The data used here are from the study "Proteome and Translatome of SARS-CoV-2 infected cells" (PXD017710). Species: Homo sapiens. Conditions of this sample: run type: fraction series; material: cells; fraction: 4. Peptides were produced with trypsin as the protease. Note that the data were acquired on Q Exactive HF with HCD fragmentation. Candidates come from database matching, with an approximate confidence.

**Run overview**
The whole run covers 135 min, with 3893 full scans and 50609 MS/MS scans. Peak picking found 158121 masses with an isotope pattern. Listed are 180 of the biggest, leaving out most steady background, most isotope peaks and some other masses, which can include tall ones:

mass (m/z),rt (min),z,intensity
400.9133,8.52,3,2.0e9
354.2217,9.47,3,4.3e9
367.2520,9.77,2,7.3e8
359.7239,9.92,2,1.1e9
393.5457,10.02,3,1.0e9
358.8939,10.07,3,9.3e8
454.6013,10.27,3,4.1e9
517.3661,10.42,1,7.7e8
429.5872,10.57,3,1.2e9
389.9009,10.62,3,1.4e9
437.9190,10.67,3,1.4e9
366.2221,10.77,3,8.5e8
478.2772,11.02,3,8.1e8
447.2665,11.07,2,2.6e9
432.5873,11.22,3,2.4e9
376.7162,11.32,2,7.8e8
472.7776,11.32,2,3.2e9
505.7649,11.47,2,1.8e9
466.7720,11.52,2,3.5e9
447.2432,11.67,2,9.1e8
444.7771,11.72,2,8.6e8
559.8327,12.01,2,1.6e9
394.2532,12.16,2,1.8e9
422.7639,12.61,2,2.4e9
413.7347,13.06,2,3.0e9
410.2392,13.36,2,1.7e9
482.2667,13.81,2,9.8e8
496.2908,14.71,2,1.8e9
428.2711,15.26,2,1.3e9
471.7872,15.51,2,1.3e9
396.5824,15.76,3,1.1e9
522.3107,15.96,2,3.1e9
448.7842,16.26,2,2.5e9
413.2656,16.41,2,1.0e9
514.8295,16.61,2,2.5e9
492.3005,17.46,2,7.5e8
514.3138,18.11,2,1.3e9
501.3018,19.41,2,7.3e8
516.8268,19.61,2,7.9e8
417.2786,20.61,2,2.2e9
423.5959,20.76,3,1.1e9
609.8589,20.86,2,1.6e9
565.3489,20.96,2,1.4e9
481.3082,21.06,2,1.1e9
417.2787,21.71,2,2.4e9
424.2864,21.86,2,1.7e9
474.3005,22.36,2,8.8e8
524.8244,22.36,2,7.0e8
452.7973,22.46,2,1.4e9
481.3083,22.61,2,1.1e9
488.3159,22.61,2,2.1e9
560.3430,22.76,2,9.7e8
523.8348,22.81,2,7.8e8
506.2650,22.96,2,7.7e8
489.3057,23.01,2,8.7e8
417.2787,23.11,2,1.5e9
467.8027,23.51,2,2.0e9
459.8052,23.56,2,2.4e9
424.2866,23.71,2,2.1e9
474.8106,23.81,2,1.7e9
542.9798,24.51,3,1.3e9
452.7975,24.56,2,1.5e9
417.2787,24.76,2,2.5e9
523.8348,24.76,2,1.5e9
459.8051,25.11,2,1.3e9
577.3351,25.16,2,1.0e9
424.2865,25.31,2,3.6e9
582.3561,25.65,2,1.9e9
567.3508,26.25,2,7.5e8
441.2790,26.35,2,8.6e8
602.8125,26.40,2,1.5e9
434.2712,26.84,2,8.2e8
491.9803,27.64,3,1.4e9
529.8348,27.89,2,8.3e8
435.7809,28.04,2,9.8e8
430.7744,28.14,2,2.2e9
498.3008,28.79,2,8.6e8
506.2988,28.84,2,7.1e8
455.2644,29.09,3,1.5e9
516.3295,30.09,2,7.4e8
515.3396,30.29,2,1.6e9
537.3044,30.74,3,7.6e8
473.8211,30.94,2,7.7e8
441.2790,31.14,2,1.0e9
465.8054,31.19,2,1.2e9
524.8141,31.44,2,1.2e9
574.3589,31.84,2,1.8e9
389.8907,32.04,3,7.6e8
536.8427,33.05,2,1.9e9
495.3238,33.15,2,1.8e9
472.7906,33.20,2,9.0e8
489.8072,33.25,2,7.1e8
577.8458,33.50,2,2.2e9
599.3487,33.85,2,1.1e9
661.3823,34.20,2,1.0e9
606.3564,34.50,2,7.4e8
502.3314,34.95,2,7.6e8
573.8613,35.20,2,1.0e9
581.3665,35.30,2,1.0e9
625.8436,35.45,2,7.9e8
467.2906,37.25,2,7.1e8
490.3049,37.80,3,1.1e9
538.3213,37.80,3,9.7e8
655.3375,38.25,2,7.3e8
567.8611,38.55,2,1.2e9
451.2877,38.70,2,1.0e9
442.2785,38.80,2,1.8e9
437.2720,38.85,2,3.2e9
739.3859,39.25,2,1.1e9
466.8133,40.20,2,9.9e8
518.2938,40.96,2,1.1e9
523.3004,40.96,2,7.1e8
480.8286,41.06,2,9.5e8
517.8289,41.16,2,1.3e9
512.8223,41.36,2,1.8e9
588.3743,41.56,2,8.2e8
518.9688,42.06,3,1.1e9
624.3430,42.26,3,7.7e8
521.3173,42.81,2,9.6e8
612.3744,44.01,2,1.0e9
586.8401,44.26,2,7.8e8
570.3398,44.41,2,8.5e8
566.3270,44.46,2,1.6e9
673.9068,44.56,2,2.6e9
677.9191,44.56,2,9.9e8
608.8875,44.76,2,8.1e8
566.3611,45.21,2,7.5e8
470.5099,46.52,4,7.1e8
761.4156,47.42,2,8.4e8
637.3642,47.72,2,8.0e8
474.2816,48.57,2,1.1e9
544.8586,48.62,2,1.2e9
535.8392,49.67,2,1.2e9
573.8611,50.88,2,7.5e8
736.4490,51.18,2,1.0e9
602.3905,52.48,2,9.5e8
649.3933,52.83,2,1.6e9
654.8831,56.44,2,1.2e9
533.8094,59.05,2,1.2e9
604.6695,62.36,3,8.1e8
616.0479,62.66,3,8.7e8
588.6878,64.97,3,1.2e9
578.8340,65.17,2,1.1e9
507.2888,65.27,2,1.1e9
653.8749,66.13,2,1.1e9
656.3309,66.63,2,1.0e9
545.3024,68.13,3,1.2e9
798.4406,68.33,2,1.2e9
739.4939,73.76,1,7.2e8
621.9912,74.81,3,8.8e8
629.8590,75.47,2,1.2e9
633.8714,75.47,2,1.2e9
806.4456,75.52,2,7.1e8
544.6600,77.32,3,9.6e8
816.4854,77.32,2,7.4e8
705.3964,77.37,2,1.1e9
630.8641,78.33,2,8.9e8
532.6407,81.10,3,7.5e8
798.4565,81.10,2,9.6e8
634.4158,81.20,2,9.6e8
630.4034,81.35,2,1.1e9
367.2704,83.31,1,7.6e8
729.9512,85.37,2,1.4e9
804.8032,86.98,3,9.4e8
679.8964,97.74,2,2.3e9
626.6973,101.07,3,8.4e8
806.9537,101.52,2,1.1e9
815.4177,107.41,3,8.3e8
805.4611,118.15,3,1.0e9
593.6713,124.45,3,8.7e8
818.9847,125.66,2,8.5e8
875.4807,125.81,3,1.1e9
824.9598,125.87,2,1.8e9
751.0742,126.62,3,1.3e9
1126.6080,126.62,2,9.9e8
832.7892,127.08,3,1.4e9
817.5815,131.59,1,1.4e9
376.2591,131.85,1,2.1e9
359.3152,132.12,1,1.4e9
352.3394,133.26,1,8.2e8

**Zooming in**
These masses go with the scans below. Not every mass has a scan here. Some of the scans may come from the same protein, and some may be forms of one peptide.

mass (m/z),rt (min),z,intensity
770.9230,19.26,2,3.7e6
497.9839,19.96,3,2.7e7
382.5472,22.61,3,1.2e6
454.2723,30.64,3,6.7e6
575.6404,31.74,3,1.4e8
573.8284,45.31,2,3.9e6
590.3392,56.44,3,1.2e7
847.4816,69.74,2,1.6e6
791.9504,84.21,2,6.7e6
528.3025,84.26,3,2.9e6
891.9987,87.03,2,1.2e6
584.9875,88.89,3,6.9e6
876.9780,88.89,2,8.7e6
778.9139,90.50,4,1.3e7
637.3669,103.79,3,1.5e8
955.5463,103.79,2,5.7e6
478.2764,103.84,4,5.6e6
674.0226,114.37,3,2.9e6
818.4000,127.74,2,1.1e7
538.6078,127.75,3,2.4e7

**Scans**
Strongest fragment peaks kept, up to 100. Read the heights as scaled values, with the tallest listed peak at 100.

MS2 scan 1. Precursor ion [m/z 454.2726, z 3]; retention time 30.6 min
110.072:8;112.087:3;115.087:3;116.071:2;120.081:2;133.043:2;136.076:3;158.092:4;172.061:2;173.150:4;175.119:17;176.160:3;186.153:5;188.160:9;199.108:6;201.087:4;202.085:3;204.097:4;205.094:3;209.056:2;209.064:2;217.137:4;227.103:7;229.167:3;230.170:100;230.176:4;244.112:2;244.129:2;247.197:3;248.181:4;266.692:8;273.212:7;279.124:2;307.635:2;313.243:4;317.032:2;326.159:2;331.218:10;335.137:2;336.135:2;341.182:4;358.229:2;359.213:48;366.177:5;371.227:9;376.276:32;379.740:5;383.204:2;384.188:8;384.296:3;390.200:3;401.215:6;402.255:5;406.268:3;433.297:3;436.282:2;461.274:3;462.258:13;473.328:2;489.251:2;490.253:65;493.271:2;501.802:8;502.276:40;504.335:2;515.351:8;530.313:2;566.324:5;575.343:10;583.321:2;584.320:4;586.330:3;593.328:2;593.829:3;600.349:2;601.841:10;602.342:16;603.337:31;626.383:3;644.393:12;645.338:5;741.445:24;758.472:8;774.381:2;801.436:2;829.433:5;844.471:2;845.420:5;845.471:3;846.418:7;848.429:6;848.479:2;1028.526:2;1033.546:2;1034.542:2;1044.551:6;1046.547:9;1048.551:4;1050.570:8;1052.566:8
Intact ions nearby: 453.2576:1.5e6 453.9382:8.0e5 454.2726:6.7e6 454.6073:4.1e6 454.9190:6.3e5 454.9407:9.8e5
Annotated peaks:
  112.087 imm(R-NH3)
  230.170 whole tag
  266.692 y2++
  359.213 b1
  371.227 y4-NH3++
  376.276 y1
  379.740 y4++
  383.204 int PER
  436.282 y5++
  462.258 a2
  490.253 b2
  493.271 b6++
  501.802 y6++
  515.351 y2-NH3
  575.343 a3
  603.337 b3
  644.393 y3-NH3
  741.445 y4-NH3
  758.472 y4
  801.436 a5
  829.433 b5
Likeliest peptide: [TMT6plex]-EMIPERK[TMT6plex] [0.99]
Source protein: Serine/threonine-protein phosphatase 4 regulatory subunit 2 (PPP4R2, Q9NY27)

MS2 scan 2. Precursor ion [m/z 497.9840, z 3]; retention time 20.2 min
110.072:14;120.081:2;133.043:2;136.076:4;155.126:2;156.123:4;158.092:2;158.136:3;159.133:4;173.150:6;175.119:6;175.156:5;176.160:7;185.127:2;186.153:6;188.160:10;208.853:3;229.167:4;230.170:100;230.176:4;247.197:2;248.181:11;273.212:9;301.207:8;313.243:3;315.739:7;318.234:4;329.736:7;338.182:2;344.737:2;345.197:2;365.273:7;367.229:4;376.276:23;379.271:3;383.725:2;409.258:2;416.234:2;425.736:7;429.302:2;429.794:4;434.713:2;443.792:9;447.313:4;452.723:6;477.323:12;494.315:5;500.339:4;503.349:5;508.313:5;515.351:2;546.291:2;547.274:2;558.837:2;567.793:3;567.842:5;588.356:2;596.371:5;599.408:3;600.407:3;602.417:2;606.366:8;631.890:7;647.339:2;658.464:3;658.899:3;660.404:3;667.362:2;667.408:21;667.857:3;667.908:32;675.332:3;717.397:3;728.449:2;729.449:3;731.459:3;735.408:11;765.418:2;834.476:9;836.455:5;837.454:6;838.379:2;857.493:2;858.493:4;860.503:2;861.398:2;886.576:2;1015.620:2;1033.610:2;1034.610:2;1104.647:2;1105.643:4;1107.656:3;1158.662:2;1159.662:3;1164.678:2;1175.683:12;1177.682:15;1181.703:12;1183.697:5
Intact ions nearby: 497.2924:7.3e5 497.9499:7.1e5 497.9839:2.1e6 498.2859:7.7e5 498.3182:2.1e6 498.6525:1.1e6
Annotated peaks:
  230.170 whole tag
  273.212 a1
  301.207 b1
  329.736 b2++
  376.276 y1
  379.271 b3++
  443.792 b4++
  477.323 y2
  508.313 b5++
  558.837 b6++
  588.356 y3-H2O
  596.371 y6++
  606.366 y3
  658.464 b2
  717.397 y4-H2O
  735.408 y4
  834.476 y5
  886.576 b4
  1015.620 b5
Likeliest peptide: [TMT6plex]-AK[TMT6plex]VEETK[TMT6plex] [0.99]
Source protein: E3 ubiquitin-protein ligase BRE1B (RNF40, O75150)

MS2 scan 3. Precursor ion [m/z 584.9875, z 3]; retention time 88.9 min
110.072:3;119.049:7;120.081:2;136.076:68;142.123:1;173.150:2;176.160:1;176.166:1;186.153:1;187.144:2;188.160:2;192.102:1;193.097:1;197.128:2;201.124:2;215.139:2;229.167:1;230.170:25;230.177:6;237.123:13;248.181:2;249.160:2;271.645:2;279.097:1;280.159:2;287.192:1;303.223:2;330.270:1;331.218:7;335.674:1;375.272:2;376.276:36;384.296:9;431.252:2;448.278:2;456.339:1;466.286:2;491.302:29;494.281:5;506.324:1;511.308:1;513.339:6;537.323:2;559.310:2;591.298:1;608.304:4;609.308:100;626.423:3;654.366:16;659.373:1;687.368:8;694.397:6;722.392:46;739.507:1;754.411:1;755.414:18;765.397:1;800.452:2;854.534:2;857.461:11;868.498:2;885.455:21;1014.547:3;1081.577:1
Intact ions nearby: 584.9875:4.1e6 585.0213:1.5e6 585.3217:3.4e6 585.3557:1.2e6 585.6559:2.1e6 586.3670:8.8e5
Annotated peaks:
  136.076 imm(Y)
  187.144 int IT-CO
  197.128 int IT-H2O
  215.139 int IT
  230.170 whole tag
  279.097 int YD
  303.223 a1
  331.218 b1
  376.276 y1
  466.286 a2
  491.302 y2
  494.281 b2
  591.298 b3-H2O
  609.308 b3
  654.366 y3
  694.397 a4
  722.392 b4
  755.414 y4
  857.461 a5
  868.498 y5
  885.455 b5
  1081.577 b7-H2O
Likeliest peptide: [TMT6plex]-TYDLYITYDK[TMT6plex] [0.99]
Source protein: Ubiquitin-like-conjugating enzyme ATG3 (ATG3, Q9NT62)

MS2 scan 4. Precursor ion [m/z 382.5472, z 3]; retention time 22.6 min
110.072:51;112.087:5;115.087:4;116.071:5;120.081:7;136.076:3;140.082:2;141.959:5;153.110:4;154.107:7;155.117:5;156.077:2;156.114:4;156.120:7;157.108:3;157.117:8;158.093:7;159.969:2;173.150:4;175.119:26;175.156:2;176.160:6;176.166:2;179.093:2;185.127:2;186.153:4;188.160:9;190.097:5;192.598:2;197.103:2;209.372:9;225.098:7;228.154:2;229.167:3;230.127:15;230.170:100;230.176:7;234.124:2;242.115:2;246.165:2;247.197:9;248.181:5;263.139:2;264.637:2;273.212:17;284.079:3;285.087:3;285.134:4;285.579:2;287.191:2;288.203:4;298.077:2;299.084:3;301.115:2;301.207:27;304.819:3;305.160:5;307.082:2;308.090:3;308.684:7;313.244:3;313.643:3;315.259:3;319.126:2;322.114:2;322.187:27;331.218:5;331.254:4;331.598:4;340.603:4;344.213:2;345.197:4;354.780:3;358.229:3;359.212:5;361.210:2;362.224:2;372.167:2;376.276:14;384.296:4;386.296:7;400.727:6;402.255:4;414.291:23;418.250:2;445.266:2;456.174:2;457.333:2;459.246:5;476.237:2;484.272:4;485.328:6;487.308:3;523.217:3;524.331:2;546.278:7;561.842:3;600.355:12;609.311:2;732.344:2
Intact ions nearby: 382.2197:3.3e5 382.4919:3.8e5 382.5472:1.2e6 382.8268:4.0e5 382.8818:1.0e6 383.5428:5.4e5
Annotated peaks:
  110.072 imm(H)
  112.087 imm(R-NH3)
  120.081 imm(F)
  157.108 y1-H2O
  158.093 y1-NH3
  175.119 y1
  230.127 y3++
  230.170 whole tag
  264.637 y4-H2O++
  273.212 a1
  301.207 b1
  305.160 y2-NH3
  322.187 y2
  372.167 int SHF
  386.296 a2
  414.291 b2
  457.333 a3
  459.246 y3
  485.328 b3
  546.278 y4
  600.355 b4
  732.344 y6
Likeliest peptide: [TMT6plex]-ALADSHFR [0.99]
Source protein: 2-oxoglutarate and iron-dependent oxygenase JMJD4 (JMJD4, Q9H9V9)

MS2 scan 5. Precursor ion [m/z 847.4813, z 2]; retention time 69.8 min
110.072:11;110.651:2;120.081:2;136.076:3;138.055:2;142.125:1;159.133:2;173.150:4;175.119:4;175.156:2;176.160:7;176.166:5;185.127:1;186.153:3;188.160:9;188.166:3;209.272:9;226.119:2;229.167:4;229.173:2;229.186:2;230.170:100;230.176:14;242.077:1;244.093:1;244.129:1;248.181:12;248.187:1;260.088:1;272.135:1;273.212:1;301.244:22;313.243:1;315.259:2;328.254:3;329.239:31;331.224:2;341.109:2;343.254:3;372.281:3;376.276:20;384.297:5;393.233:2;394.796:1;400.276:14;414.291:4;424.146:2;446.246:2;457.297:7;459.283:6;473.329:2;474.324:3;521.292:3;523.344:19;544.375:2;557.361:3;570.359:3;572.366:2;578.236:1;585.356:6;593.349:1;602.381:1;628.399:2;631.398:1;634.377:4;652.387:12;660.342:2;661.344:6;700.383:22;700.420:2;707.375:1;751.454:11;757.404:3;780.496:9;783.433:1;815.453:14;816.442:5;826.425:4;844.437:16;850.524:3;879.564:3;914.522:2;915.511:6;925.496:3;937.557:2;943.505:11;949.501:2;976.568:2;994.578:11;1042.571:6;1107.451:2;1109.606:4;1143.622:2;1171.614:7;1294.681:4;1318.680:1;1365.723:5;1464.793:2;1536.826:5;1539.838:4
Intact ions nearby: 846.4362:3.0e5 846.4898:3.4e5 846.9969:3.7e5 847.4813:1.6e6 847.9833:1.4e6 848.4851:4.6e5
Annotated peaks:
  120.081 imm(F)
  226.119 int GSV-H2O
  230.170 whole tag
  242.077 int DGS-H2O
  244.093 int QD
  244.129 int GSV
  260.088 int DGS
  301.244 a1
  329.239 b1
  372.281 a2
  376.276 y1
  400.276 b2
  457.297 b3
  523.344 y2
  557.361 a4
  585.356 b4
  634.377 y3-H2O
  652.387 y3
  700.383 b5
  751.454 y4
  757.404 b6
  816.442 a7
  826.425 b7-H2O
  844.437 b7
  850.524 y5
  915.511 a8
  925.496 b8-H2O
  937.557 y6
  943.505 b8
  976.568 y7-H2O
  994.578 y7
  1042.571 b9
  1109.606 y8
  1143.622 a10
  1171.614 b10
  1294.681 y10
  1318.680 b11
  1365.723 y11
Likeliest peptide: [TMT6plex]-VAGQDGSVVQ[Deamidated]FK[TMT6plex] [0.99]
Source protein: Small ubiquitin-related modifier 3 (SUMO3, P55854) (or a close relative)

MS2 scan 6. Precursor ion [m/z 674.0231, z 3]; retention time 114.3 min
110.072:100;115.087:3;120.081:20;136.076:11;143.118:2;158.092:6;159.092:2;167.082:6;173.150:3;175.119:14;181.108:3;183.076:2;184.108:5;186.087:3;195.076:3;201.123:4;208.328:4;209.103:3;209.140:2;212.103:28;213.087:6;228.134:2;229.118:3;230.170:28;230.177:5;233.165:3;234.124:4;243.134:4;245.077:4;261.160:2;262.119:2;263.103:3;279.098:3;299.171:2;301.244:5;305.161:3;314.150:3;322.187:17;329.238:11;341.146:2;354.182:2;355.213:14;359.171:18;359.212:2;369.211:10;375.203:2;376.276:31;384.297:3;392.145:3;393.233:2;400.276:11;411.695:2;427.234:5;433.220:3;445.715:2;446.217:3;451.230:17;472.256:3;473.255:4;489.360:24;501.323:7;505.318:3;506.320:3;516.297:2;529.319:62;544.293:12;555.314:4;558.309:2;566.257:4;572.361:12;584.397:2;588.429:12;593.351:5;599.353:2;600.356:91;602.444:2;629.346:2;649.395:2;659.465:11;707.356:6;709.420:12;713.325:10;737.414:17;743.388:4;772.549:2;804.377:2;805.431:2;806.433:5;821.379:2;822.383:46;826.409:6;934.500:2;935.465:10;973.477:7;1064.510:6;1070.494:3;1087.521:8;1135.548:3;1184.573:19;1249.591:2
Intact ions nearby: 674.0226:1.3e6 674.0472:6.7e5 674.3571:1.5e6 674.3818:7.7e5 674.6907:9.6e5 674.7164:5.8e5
Annotated peaks:
  110.072 imm(H)
  120.081 imm(F)
  158.092 y1-NH3
  175.119 y1
  181.108 int AH-CO
  184.108 int PN-CO
  209.103 int AH
  212.103 int PN
  230.170 whole tag
  233.165 int FI-CO
  234.124 int NF-CO
  245.077 int DE
  261.160 int FI
  262.119 int NF
  263.103 int FD
  301.244 a1
  305.161 y2-NH3
  322.187 y2
  329.238 b1
  359.171 int PNF
  369.211 b5++
  375.203 int NFI
  392.145 int FDE
  400.276 b2
  433.220 y3-H2O
  451.230 y3
  472.256 int PNFI
  501.323 a3
  529.319 b3
  566.257 y4
  572.361 a4
  600.356 b4
  709.420 a5
  713.325 y5
  737.414 b5
  826.409 y6
  973.477 y7
  1070.494 y8-NH3
  1087.521 y8
  1184.573 y9
Likeliest peptide: [TMT6plex]-VAEAHVPNFIFDEFR [0.99]
Source protein: WASH complex subunit 5 (WASHC5, Q12768)
Further peaks fit a co-eluting peptide: [TMT6plex]-ENAYDLEANLAVLK[TMT6plex], charge 3, m/z 674.38; its peaks: y1 376.276, b2 473.255, y2 489.360, b3 544.293, y3 588.429, y4 659.465, b4 707.356, y5 772.549, b5 822.383, b6 935.465, b7 1064.510, b8 1135.548, b9 1249.591

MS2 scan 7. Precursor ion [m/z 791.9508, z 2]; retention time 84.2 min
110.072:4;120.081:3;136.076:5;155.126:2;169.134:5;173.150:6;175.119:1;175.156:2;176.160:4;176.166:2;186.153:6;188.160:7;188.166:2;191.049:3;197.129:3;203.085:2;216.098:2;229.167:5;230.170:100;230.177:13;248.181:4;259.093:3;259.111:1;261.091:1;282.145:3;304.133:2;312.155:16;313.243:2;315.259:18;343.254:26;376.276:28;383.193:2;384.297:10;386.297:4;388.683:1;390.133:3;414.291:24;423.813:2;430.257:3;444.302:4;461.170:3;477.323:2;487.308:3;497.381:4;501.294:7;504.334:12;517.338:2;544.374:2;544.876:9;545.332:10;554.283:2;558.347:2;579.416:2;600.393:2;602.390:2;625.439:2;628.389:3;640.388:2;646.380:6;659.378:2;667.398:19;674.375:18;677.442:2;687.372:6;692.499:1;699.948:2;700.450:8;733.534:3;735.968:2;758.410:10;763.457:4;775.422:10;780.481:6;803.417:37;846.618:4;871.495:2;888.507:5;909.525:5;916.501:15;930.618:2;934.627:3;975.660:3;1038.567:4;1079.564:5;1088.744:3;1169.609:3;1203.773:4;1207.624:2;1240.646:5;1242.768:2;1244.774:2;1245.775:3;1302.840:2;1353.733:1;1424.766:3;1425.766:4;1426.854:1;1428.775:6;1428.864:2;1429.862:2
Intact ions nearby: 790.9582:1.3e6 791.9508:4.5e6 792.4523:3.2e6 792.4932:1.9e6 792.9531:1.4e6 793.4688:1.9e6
Annotated peaks:
  136.076 imm(Y)
  203.085 int AM
  230.170 whole tag
  259.093 int EE
  261.091 int ME
  315.259 a1
  343.254 b1
  376.276 y1
  386.297 a2
  390.133 int MEE
  414.291 b2
  461.170 int AMEE
  487.308 y2-NH3
  504.334 y2
  517.338 a3
  545.332 b3
  646.380 a4
  667.398 y3
  674.375 b4
  763.457 y4-NH3
  775.422 a5
  780.481 y4
  803.417 b5
  888.507 a6
  909.525 y5
  916.501 b6
  1038.567 y6
  1079.564 b7
  1169.609 y7
  1207.624 b8
  1240.646 y8
Likeliest peptide: [TMT6plex]-LAMEEIYQK[TMT6plex] [0.99]
Source protein: Atlastin-2 (ATL2, Q8NHH9)

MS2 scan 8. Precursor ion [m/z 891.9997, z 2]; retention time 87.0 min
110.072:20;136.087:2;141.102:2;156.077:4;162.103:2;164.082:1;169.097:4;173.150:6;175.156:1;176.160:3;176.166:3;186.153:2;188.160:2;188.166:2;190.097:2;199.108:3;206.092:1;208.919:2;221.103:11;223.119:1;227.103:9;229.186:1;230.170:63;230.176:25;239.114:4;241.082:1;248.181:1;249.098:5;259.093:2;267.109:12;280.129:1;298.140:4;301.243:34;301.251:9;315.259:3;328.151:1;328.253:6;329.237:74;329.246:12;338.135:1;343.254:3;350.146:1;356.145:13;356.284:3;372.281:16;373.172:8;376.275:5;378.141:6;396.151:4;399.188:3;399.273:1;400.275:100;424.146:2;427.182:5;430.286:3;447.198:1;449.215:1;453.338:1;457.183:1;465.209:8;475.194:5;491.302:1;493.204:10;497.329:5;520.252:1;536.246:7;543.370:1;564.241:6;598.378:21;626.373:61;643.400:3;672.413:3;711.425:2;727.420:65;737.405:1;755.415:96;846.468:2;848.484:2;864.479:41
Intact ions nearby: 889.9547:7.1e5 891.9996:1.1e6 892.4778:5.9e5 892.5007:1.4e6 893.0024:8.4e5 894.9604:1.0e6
Annotated peaks:
  230.170 whole tag
  315.259 a1
  343.254 b1
  376.275 y1
  430.286 b2
  491.302 y2
  543.370 b3
  672.413 b4
Likeliest peptide: [TMT6plex]-ISLEYSELQDK[TMT6plex] [0.90]
Source protein: E3 ubiquitin-protein ligase BRE1B (RNF40, O75150)

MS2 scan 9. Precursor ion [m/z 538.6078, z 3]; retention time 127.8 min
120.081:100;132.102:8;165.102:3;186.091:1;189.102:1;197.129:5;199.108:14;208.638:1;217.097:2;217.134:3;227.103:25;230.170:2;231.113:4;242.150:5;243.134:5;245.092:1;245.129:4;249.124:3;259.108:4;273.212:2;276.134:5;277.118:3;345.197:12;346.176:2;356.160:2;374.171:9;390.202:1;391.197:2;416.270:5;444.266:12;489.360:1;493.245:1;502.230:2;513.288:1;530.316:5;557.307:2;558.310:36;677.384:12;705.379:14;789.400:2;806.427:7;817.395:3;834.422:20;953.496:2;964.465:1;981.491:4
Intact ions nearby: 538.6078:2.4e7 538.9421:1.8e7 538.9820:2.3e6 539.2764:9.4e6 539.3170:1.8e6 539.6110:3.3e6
Annotated peaks:
  120.081 imm(F)
  132.102 y1
  199.108 int PE-CO
  217.134 int FP-CO
  227.103 int PE
  230.170 whole tag
  242.150 y2-H2O
  243.134 y2-NH3
  245.129 int FP
  249.124 int FE-CO
  259.108 int FE-H2O
  276.134 int FQ
  277.118 int FE
  345.197 b1
  356.160 int EFP-H2O
  374.171 int EFP
  390.202 y3-NH3
  416.270 a2
  444.266 b2
  502.230 int PEFQ
  530.316 a3
  558.310 b3
  677.384 a4
  705.379 b4
  806.427 a5
  817.395 b5-NH3
  834.422 b5
  953.496 a6
  964.465 b6-NH3
  981.491 b6
Likeliest peptide: [TMT6plex]-DVNFEFPEFQL [0.99]
Source protein: Small ribosomal subunit protein eS7 (RPS7, P62081)

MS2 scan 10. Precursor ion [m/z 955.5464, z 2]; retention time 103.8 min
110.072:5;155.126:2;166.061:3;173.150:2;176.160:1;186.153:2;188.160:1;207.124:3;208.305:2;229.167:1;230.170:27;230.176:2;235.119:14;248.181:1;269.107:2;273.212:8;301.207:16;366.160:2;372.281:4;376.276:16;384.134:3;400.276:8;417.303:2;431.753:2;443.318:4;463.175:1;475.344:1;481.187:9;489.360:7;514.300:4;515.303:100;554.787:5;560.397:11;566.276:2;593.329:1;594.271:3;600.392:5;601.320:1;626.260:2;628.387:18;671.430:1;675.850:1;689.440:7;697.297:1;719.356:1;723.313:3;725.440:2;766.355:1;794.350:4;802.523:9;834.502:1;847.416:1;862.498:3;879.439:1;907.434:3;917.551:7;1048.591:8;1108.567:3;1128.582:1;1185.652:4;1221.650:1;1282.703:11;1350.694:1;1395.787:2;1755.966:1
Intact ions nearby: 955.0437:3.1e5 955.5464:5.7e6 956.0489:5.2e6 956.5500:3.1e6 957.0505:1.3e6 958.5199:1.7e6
Annotated peaks:
  110.072 imm(H)
  207.124 int PH-CO
  230.170 whole tag
  235.119 int PH
  269.107 int HM
  273.212 a1
  301.207 b1
  366.160 int PHM
  372.281 a2
  376.276 y1
  384.134 int HMD
  400.276 b2
  431.753 b6++
  481.187 int PHMD
  489.360 y2
  515.303 b3
  554.787 b8++
  560.397 y3
  593.329 y8++
  594.271 int PHMDI
  600.392 a4
  628.387 b4
  671.430 y4-H2O
  675.850 b10++
  689.440 y4
  723.313 int PHMDIE
  725.440 b5
  802.523 y5
  834.502 a6
  862.498 b6
  917.551 y6
  1048.591 y7
  1108.567 b8
  1185.652 y8
  1221.650 b9
  1282.703 y9
  1350.694 b10
  1395.787 y10
Likeliest peptide: [TMT6plex]-AVDIPHMDIEALK[TMT6plex] [0.99]
Source protein: Large ribosomal subunit protein uL1 (RPL10A, P62906)

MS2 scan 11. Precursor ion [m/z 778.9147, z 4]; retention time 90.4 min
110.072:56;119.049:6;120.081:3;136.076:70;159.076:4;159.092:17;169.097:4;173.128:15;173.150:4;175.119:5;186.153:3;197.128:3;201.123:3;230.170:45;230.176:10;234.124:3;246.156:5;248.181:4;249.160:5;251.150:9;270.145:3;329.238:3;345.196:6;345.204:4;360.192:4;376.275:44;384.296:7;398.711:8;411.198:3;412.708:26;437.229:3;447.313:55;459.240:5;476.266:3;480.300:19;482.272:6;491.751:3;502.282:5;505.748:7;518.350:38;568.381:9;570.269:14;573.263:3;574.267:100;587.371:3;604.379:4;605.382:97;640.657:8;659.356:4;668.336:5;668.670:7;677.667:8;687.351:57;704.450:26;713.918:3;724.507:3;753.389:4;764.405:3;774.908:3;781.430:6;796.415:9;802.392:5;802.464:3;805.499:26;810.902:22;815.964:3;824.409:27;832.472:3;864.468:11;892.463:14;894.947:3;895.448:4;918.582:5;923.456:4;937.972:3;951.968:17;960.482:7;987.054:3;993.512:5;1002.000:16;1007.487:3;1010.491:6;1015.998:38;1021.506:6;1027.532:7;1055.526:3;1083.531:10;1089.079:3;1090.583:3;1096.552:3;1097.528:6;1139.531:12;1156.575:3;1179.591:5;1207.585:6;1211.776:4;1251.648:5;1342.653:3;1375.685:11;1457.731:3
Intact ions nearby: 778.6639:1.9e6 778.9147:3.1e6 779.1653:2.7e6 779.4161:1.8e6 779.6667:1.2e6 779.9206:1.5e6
Annotated peaks:
  110.072 imm(H)
  136.076 imm(Y)
  159.076 int SA
  159.092 imm(W)
  169.097 int PA
  173.128 int TV-CO
  201.123 int TV
  230.170 whole tag
  251.150 int LH
  345.196 b1
  376.275 y1
  411.198 int PAGGQ
  412.708 b5++
  437.229 int LHW
  447.313 y2
  459.240 b2
  482.272 int PIRD
  505.748 b6++
  518.350 y3
  570.269 b7++
  574.267 b3
  587.371 y4-H2O
  605.382 y4
  659.356 a4
  677.667 b16+++
  687.351 b4
  704.450 y5
  753.389 b10++
  796.415 a5
  802.392 b11-NH3++
  805.499 y6
  810.902 b11++
  824.409 b5
  894.947 b13++
  895.448 b13++ M+1
  918.582 y7
  923.456 b14++
  951.968 b15++
  987.054 y17++
  1007.487 b16-NH3++
  1010.491 b6
  1015.998 b16++
  1097.528 b17++
  1139.531 b7
Likeliest peptide: [TMT6plex]-DNDLHWEPIRDPAGGQYLTVSAAK[TMT6plex] with an M+1 precursor [0.99]
Source protein: Nephronectin (NPNT, Q6UXI9)

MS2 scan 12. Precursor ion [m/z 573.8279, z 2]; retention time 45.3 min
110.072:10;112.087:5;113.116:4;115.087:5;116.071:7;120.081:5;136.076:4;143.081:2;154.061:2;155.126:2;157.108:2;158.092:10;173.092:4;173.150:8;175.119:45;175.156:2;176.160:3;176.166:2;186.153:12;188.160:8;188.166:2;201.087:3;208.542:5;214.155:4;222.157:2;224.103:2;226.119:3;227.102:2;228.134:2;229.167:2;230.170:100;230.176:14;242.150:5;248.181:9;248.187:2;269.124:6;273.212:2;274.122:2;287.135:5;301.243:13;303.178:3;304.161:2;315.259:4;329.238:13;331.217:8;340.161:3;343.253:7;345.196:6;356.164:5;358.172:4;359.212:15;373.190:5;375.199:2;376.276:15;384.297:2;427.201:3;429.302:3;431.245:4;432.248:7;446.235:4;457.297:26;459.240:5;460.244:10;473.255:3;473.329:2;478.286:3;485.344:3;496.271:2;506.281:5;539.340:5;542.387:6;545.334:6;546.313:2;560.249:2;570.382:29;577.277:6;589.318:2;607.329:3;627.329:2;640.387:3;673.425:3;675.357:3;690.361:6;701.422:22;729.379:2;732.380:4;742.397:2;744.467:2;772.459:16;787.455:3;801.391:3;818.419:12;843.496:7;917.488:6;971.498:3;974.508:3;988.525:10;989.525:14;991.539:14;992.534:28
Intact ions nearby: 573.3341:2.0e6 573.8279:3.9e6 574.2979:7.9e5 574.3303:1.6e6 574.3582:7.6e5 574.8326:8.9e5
Annotated peaks:
  112.087 imm(R-NH3)
  157.108 y1-H2O
  158.092 y1-NH3
  175.119 y1
  230.170 whole tag
  274.122 int MAA
  287.135 y2-NH3
  301.243 a1
  304.161 y2
  329.238 b1
  358.172 y3-NH3
  373.190 int QLM
  375.199 y3
  429.302 a2
  446.235 y4
  457.297 b2
  542.387 a3
  560.249 y5-NH3
  570.382 b3
  577.277 y5
  673.425 a4
  690.361 y6
  701.422 b4
  744.467 a5
  772.459 b5
  801.391 y7-NH3
  818.419 y7
  843.496 b6
Likeliest peptide: [TMT6plex]-VQLMAAER [0.99]
Source protein: E3 ubiquitin-protein ligase BRE1B (RNF40, O75150)

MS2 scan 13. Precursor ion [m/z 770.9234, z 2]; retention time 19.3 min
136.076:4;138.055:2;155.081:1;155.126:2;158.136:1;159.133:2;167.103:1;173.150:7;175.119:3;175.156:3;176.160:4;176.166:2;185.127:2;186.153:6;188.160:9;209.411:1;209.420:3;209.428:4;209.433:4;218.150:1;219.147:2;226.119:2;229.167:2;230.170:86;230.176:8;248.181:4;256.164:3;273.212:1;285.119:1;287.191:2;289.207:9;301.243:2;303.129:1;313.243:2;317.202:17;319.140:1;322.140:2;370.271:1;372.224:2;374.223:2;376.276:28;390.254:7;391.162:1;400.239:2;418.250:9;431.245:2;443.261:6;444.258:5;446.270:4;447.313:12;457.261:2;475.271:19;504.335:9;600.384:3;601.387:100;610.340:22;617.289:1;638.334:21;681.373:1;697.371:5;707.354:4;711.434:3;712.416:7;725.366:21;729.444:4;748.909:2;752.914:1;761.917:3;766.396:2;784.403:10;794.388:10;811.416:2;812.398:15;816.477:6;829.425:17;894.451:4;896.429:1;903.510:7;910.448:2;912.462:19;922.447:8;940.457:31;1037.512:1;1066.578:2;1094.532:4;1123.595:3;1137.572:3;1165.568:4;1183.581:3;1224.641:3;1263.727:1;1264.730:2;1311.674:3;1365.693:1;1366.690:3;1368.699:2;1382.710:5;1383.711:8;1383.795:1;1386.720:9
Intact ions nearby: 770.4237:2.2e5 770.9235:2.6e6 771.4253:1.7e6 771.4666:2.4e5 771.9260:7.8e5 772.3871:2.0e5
Annotated peaks:
  136.076 imm(Y)
  155.081 int PG
  226.119 int QP
  230.170 whole tag
  285.119 int SSQ-H2O
  289.207 a1
  303.129 int SSQ
  317.202 b1
  322.140 int TGY
  376.276 y1
  390.254 a2
  400.239 b2-H2O
  418.250 b2
  447.313 y2
  457.261 b3-H2O
  475.271 b3
  504.335 y3
  601.387 y4
  610.340 a4
  638.334 b4
  697.371 a5
  707.354 b5-H2O
  712.416 y5-NH3
  725.366 b5
  729.444 y5
  761.917 precursor-H2O++
  784.403 a6
  794.388 b6-H2O
  812.398 b6
  816.477 y6
  903.510 y7
  912.462 a7
  922.447 b7-H2O
  940.457 b7
  1037.512 b8
  1066.578 y8
  1094.532 b9
  1123.595 y9
  1137.572 a10
  1165.568 b10
  1224.641 y10
Likeliest peptide: [TMT6plex]-STGYSSQPGAK[TMT6plex] [0.99]
Source protein: WASH complex subunit 5 (WASHC5, Q12768)

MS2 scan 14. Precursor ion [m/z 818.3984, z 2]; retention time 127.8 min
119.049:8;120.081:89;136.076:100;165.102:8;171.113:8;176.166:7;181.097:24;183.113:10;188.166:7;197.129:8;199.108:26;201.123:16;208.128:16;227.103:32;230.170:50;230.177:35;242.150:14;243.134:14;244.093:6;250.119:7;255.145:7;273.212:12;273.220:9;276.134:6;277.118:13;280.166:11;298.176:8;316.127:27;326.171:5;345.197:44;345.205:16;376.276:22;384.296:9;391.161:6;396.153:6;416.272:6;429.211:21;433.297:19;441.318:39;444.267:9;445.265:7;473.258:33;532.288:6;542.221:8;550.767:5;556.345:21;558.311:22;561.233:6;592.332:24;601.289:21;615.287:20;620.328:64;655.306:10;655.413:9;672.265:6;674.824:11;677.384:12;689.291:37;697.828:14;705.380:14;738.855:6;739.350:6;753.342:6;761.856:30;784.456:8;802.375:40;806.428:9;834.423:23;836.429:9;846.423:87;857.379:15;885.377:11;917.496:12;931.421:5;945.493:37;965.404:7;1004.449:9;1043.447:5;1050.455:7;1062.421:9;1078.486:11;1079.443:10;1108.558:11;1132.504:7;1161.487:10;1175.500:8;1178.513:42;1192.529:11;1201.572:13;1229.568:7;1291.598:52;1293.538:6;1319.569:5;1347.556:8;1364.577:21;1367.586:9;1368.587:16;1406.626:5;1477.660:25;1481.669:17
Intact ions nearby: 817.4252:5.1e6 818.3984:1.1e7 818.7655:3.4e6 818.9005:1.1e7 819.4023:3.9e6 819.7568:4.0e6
Compared with scan 9, this peptide measures about 21.98 Da heavier. Recurring here: scan 9's b1, b2, b3, b4 and b5.
Annotated peaks:
  120.081 imm(F)
  230.170 whole tag
  242.150 y2-H2O
  243.134 y2-NH3
  345.197 b1
  391.161 int NFE
  396.153 int FPE[Cation:Na]
  416.272 a2
  444.267 b2
  558.311 b3
  655.306 y5
  677.384 a4
  705.380 b4
  802.375 y6
  806.428 a5
  834.423 b5
  931.421 y7
  1078.486 y8
  1175.500 y9-NH3
  1192.529 y9
  1201.572 a8
  1229.568 b8
  1291.598 y10
Likeliest peptide: [TMT6plex]-DVNFEFPEFQL and a sodium ion in place of a proton (+21.982 Da), position not fixed by the fragments [0.90]
Source protein: Small ribosomal subunit protein eS7 (RPS7, P62081)

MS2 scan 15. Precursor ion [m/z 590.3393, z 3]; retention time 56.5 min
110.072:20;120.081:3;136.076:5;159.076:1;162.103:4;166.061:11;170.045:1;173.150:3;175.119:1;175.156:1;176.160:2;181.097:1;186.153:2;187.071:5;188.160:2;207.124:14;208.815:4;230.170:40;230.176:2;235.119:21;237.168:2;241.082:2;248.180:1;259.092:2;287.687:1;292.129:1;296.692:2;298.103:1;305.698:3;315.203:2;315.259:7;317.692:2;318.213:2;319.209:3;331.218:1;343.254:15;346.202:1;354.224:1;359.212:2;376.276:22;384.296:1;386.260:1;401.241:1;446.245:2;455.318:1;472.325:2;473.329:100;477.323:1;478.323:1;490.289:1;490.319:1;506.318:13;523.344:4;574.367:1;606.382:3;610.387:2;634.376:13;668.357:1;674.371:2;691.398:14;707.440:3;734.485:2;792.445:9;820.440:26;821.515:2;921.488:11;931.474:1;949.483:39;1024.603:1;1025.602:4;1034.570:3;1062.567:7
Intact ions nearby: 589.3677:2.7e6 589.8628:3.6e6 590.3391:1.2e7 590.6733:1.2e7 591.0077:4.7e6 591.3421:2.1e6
Annotated peaks:
  110.072 imm(H)
  136.076 imm(Y)
  159.076 int GE-CO
  187.071 int GE
  207.124 int PH-CO
  230.170 whole tag
  235.119 int PH
  237.168 y2++
  241.082 int EE-H2O
  259.092 int EE
  292.129 int YQ
  305.698 y3++
  315.259 a1
  343.254 b1
  354.224 y4++
  376.276 y1
  455.318 y2-H2O
  473.329 y2
  478.323 a2
  506.318 b2
  606.382 a3
  610.387 y3
  634.376 b3
  674.371 b4-NH3
  691.398 b4
  707.440 y4
  792.445 a5
  820.440 b5
  921.488 a6
  931.474 b6-H2O
  949.483 b6
  1034.570 a7
  1062.567 b7
Likeliest peptide: [TMT6plex]-IYQGEELPHPK[TMT6plex] [0.99]
Source protein: Atlastin-2 (ATL2, Q8NHH9) (or a close relative)

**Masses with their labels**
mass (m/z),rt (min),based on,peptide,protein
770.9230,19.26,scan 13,[TMT6plex]-STGYSSQPGAK[TMT6plex],WASHC5
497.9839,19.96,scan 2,[TMT6plex]-AK[TMT6plex]VEETK[TMT6plex],RNF40
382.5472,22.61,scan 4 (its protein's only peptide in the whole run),[TMT6plex]-ALADSHFR,JMJD4 (rests on one peptide)
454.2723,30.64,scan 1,[TMT6plex]-EMIPERK[TMT6plex],PPP4R2
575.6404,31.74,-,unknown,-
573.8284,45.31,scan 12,[TMT6plex]-VQLMAAER,RNF40
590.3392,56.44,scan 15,[TMT6plex]-IYQGEELPHPK[TMT6plex],ATL2 (or a close relative)
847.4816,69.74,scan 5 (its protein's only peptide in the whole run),[TMT6plex]-VAGQDGSVVQ[Deamidated]FK[TMT6plex],SUMO3 (or a close relative) (rests on one peptide)
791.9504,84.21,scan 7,[TMT6plex]-LAMEEIYQK[TMT6plex],ATL2
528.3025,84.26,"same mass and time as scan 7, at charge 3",[TMT6plex]-LAMEEIYQK[TMT6plex],ATL2
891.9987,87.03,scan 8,[TMT6plex]-ISLEYSELQDK[TMT6plex],RNF40
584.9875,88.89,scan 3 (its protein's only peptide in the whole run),[TMT6plex]-TYDLYITYDK[TMT6plex],ATG3 (rests on one peptide)
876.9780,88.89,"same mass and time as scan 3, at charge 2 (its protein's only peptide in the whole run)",[TMT6plex]-TYDLYITYDK[TMT6plex],ATG3 (rests on one peptide)
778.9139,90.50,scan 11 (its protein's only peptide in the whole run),[TMT6plex]-DNDLHWEPIRDPAGGQYLTVSAAK[TMT6plex] with an M+1 precursor,NPNT (rests on one peptide)
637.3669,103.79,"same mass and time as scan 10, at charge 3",[TMT6plex]-AVDIPHMDIEALK[TMT6plex],RPL10A
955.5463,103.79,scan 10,[TMT6plex]-AVDIPHMDIEALK[TMT6plex],RPL10A
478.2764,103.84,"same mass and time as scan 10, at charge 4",[TMT6plex]-AVDIPHMDIEALK[TMT6plex],RPL10A
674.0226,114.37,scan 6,[TMT6plex]-VAEAHVPNFIFDEFR,WASHC5
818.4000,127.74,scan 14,"[TMT6plex]-DVNFEFPEFQL, carrying a sodium ion in place of a proton (+21.982 Da) at an undetermined site",RPS7
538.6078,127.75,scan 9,[TMT6plex]-DVNFEFPEFQL,RPS7

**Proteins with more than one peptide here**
- Scans 2, 8 and 12: 3 peptides of E3 ubiquitin-protein ligase BRE1B (RNF40, O75150). These scans cover residues 254-264, 639-645 and 687-694 of its 1001 residues.
- Scans 6 and 13: 2 peptides of WASH complex subunit 5 (WASHC5, Q12768). These scans cover residues 192-202 and 1142-1156 of its 1159 residues.
- Scans 7 and 15: 2 peptides of Atlastin-2 (ATL2, Q8NHH9). These scans cover residues 226-234 and 362-372 of its 583 residues. 1 of the peptides could also come from a close relative.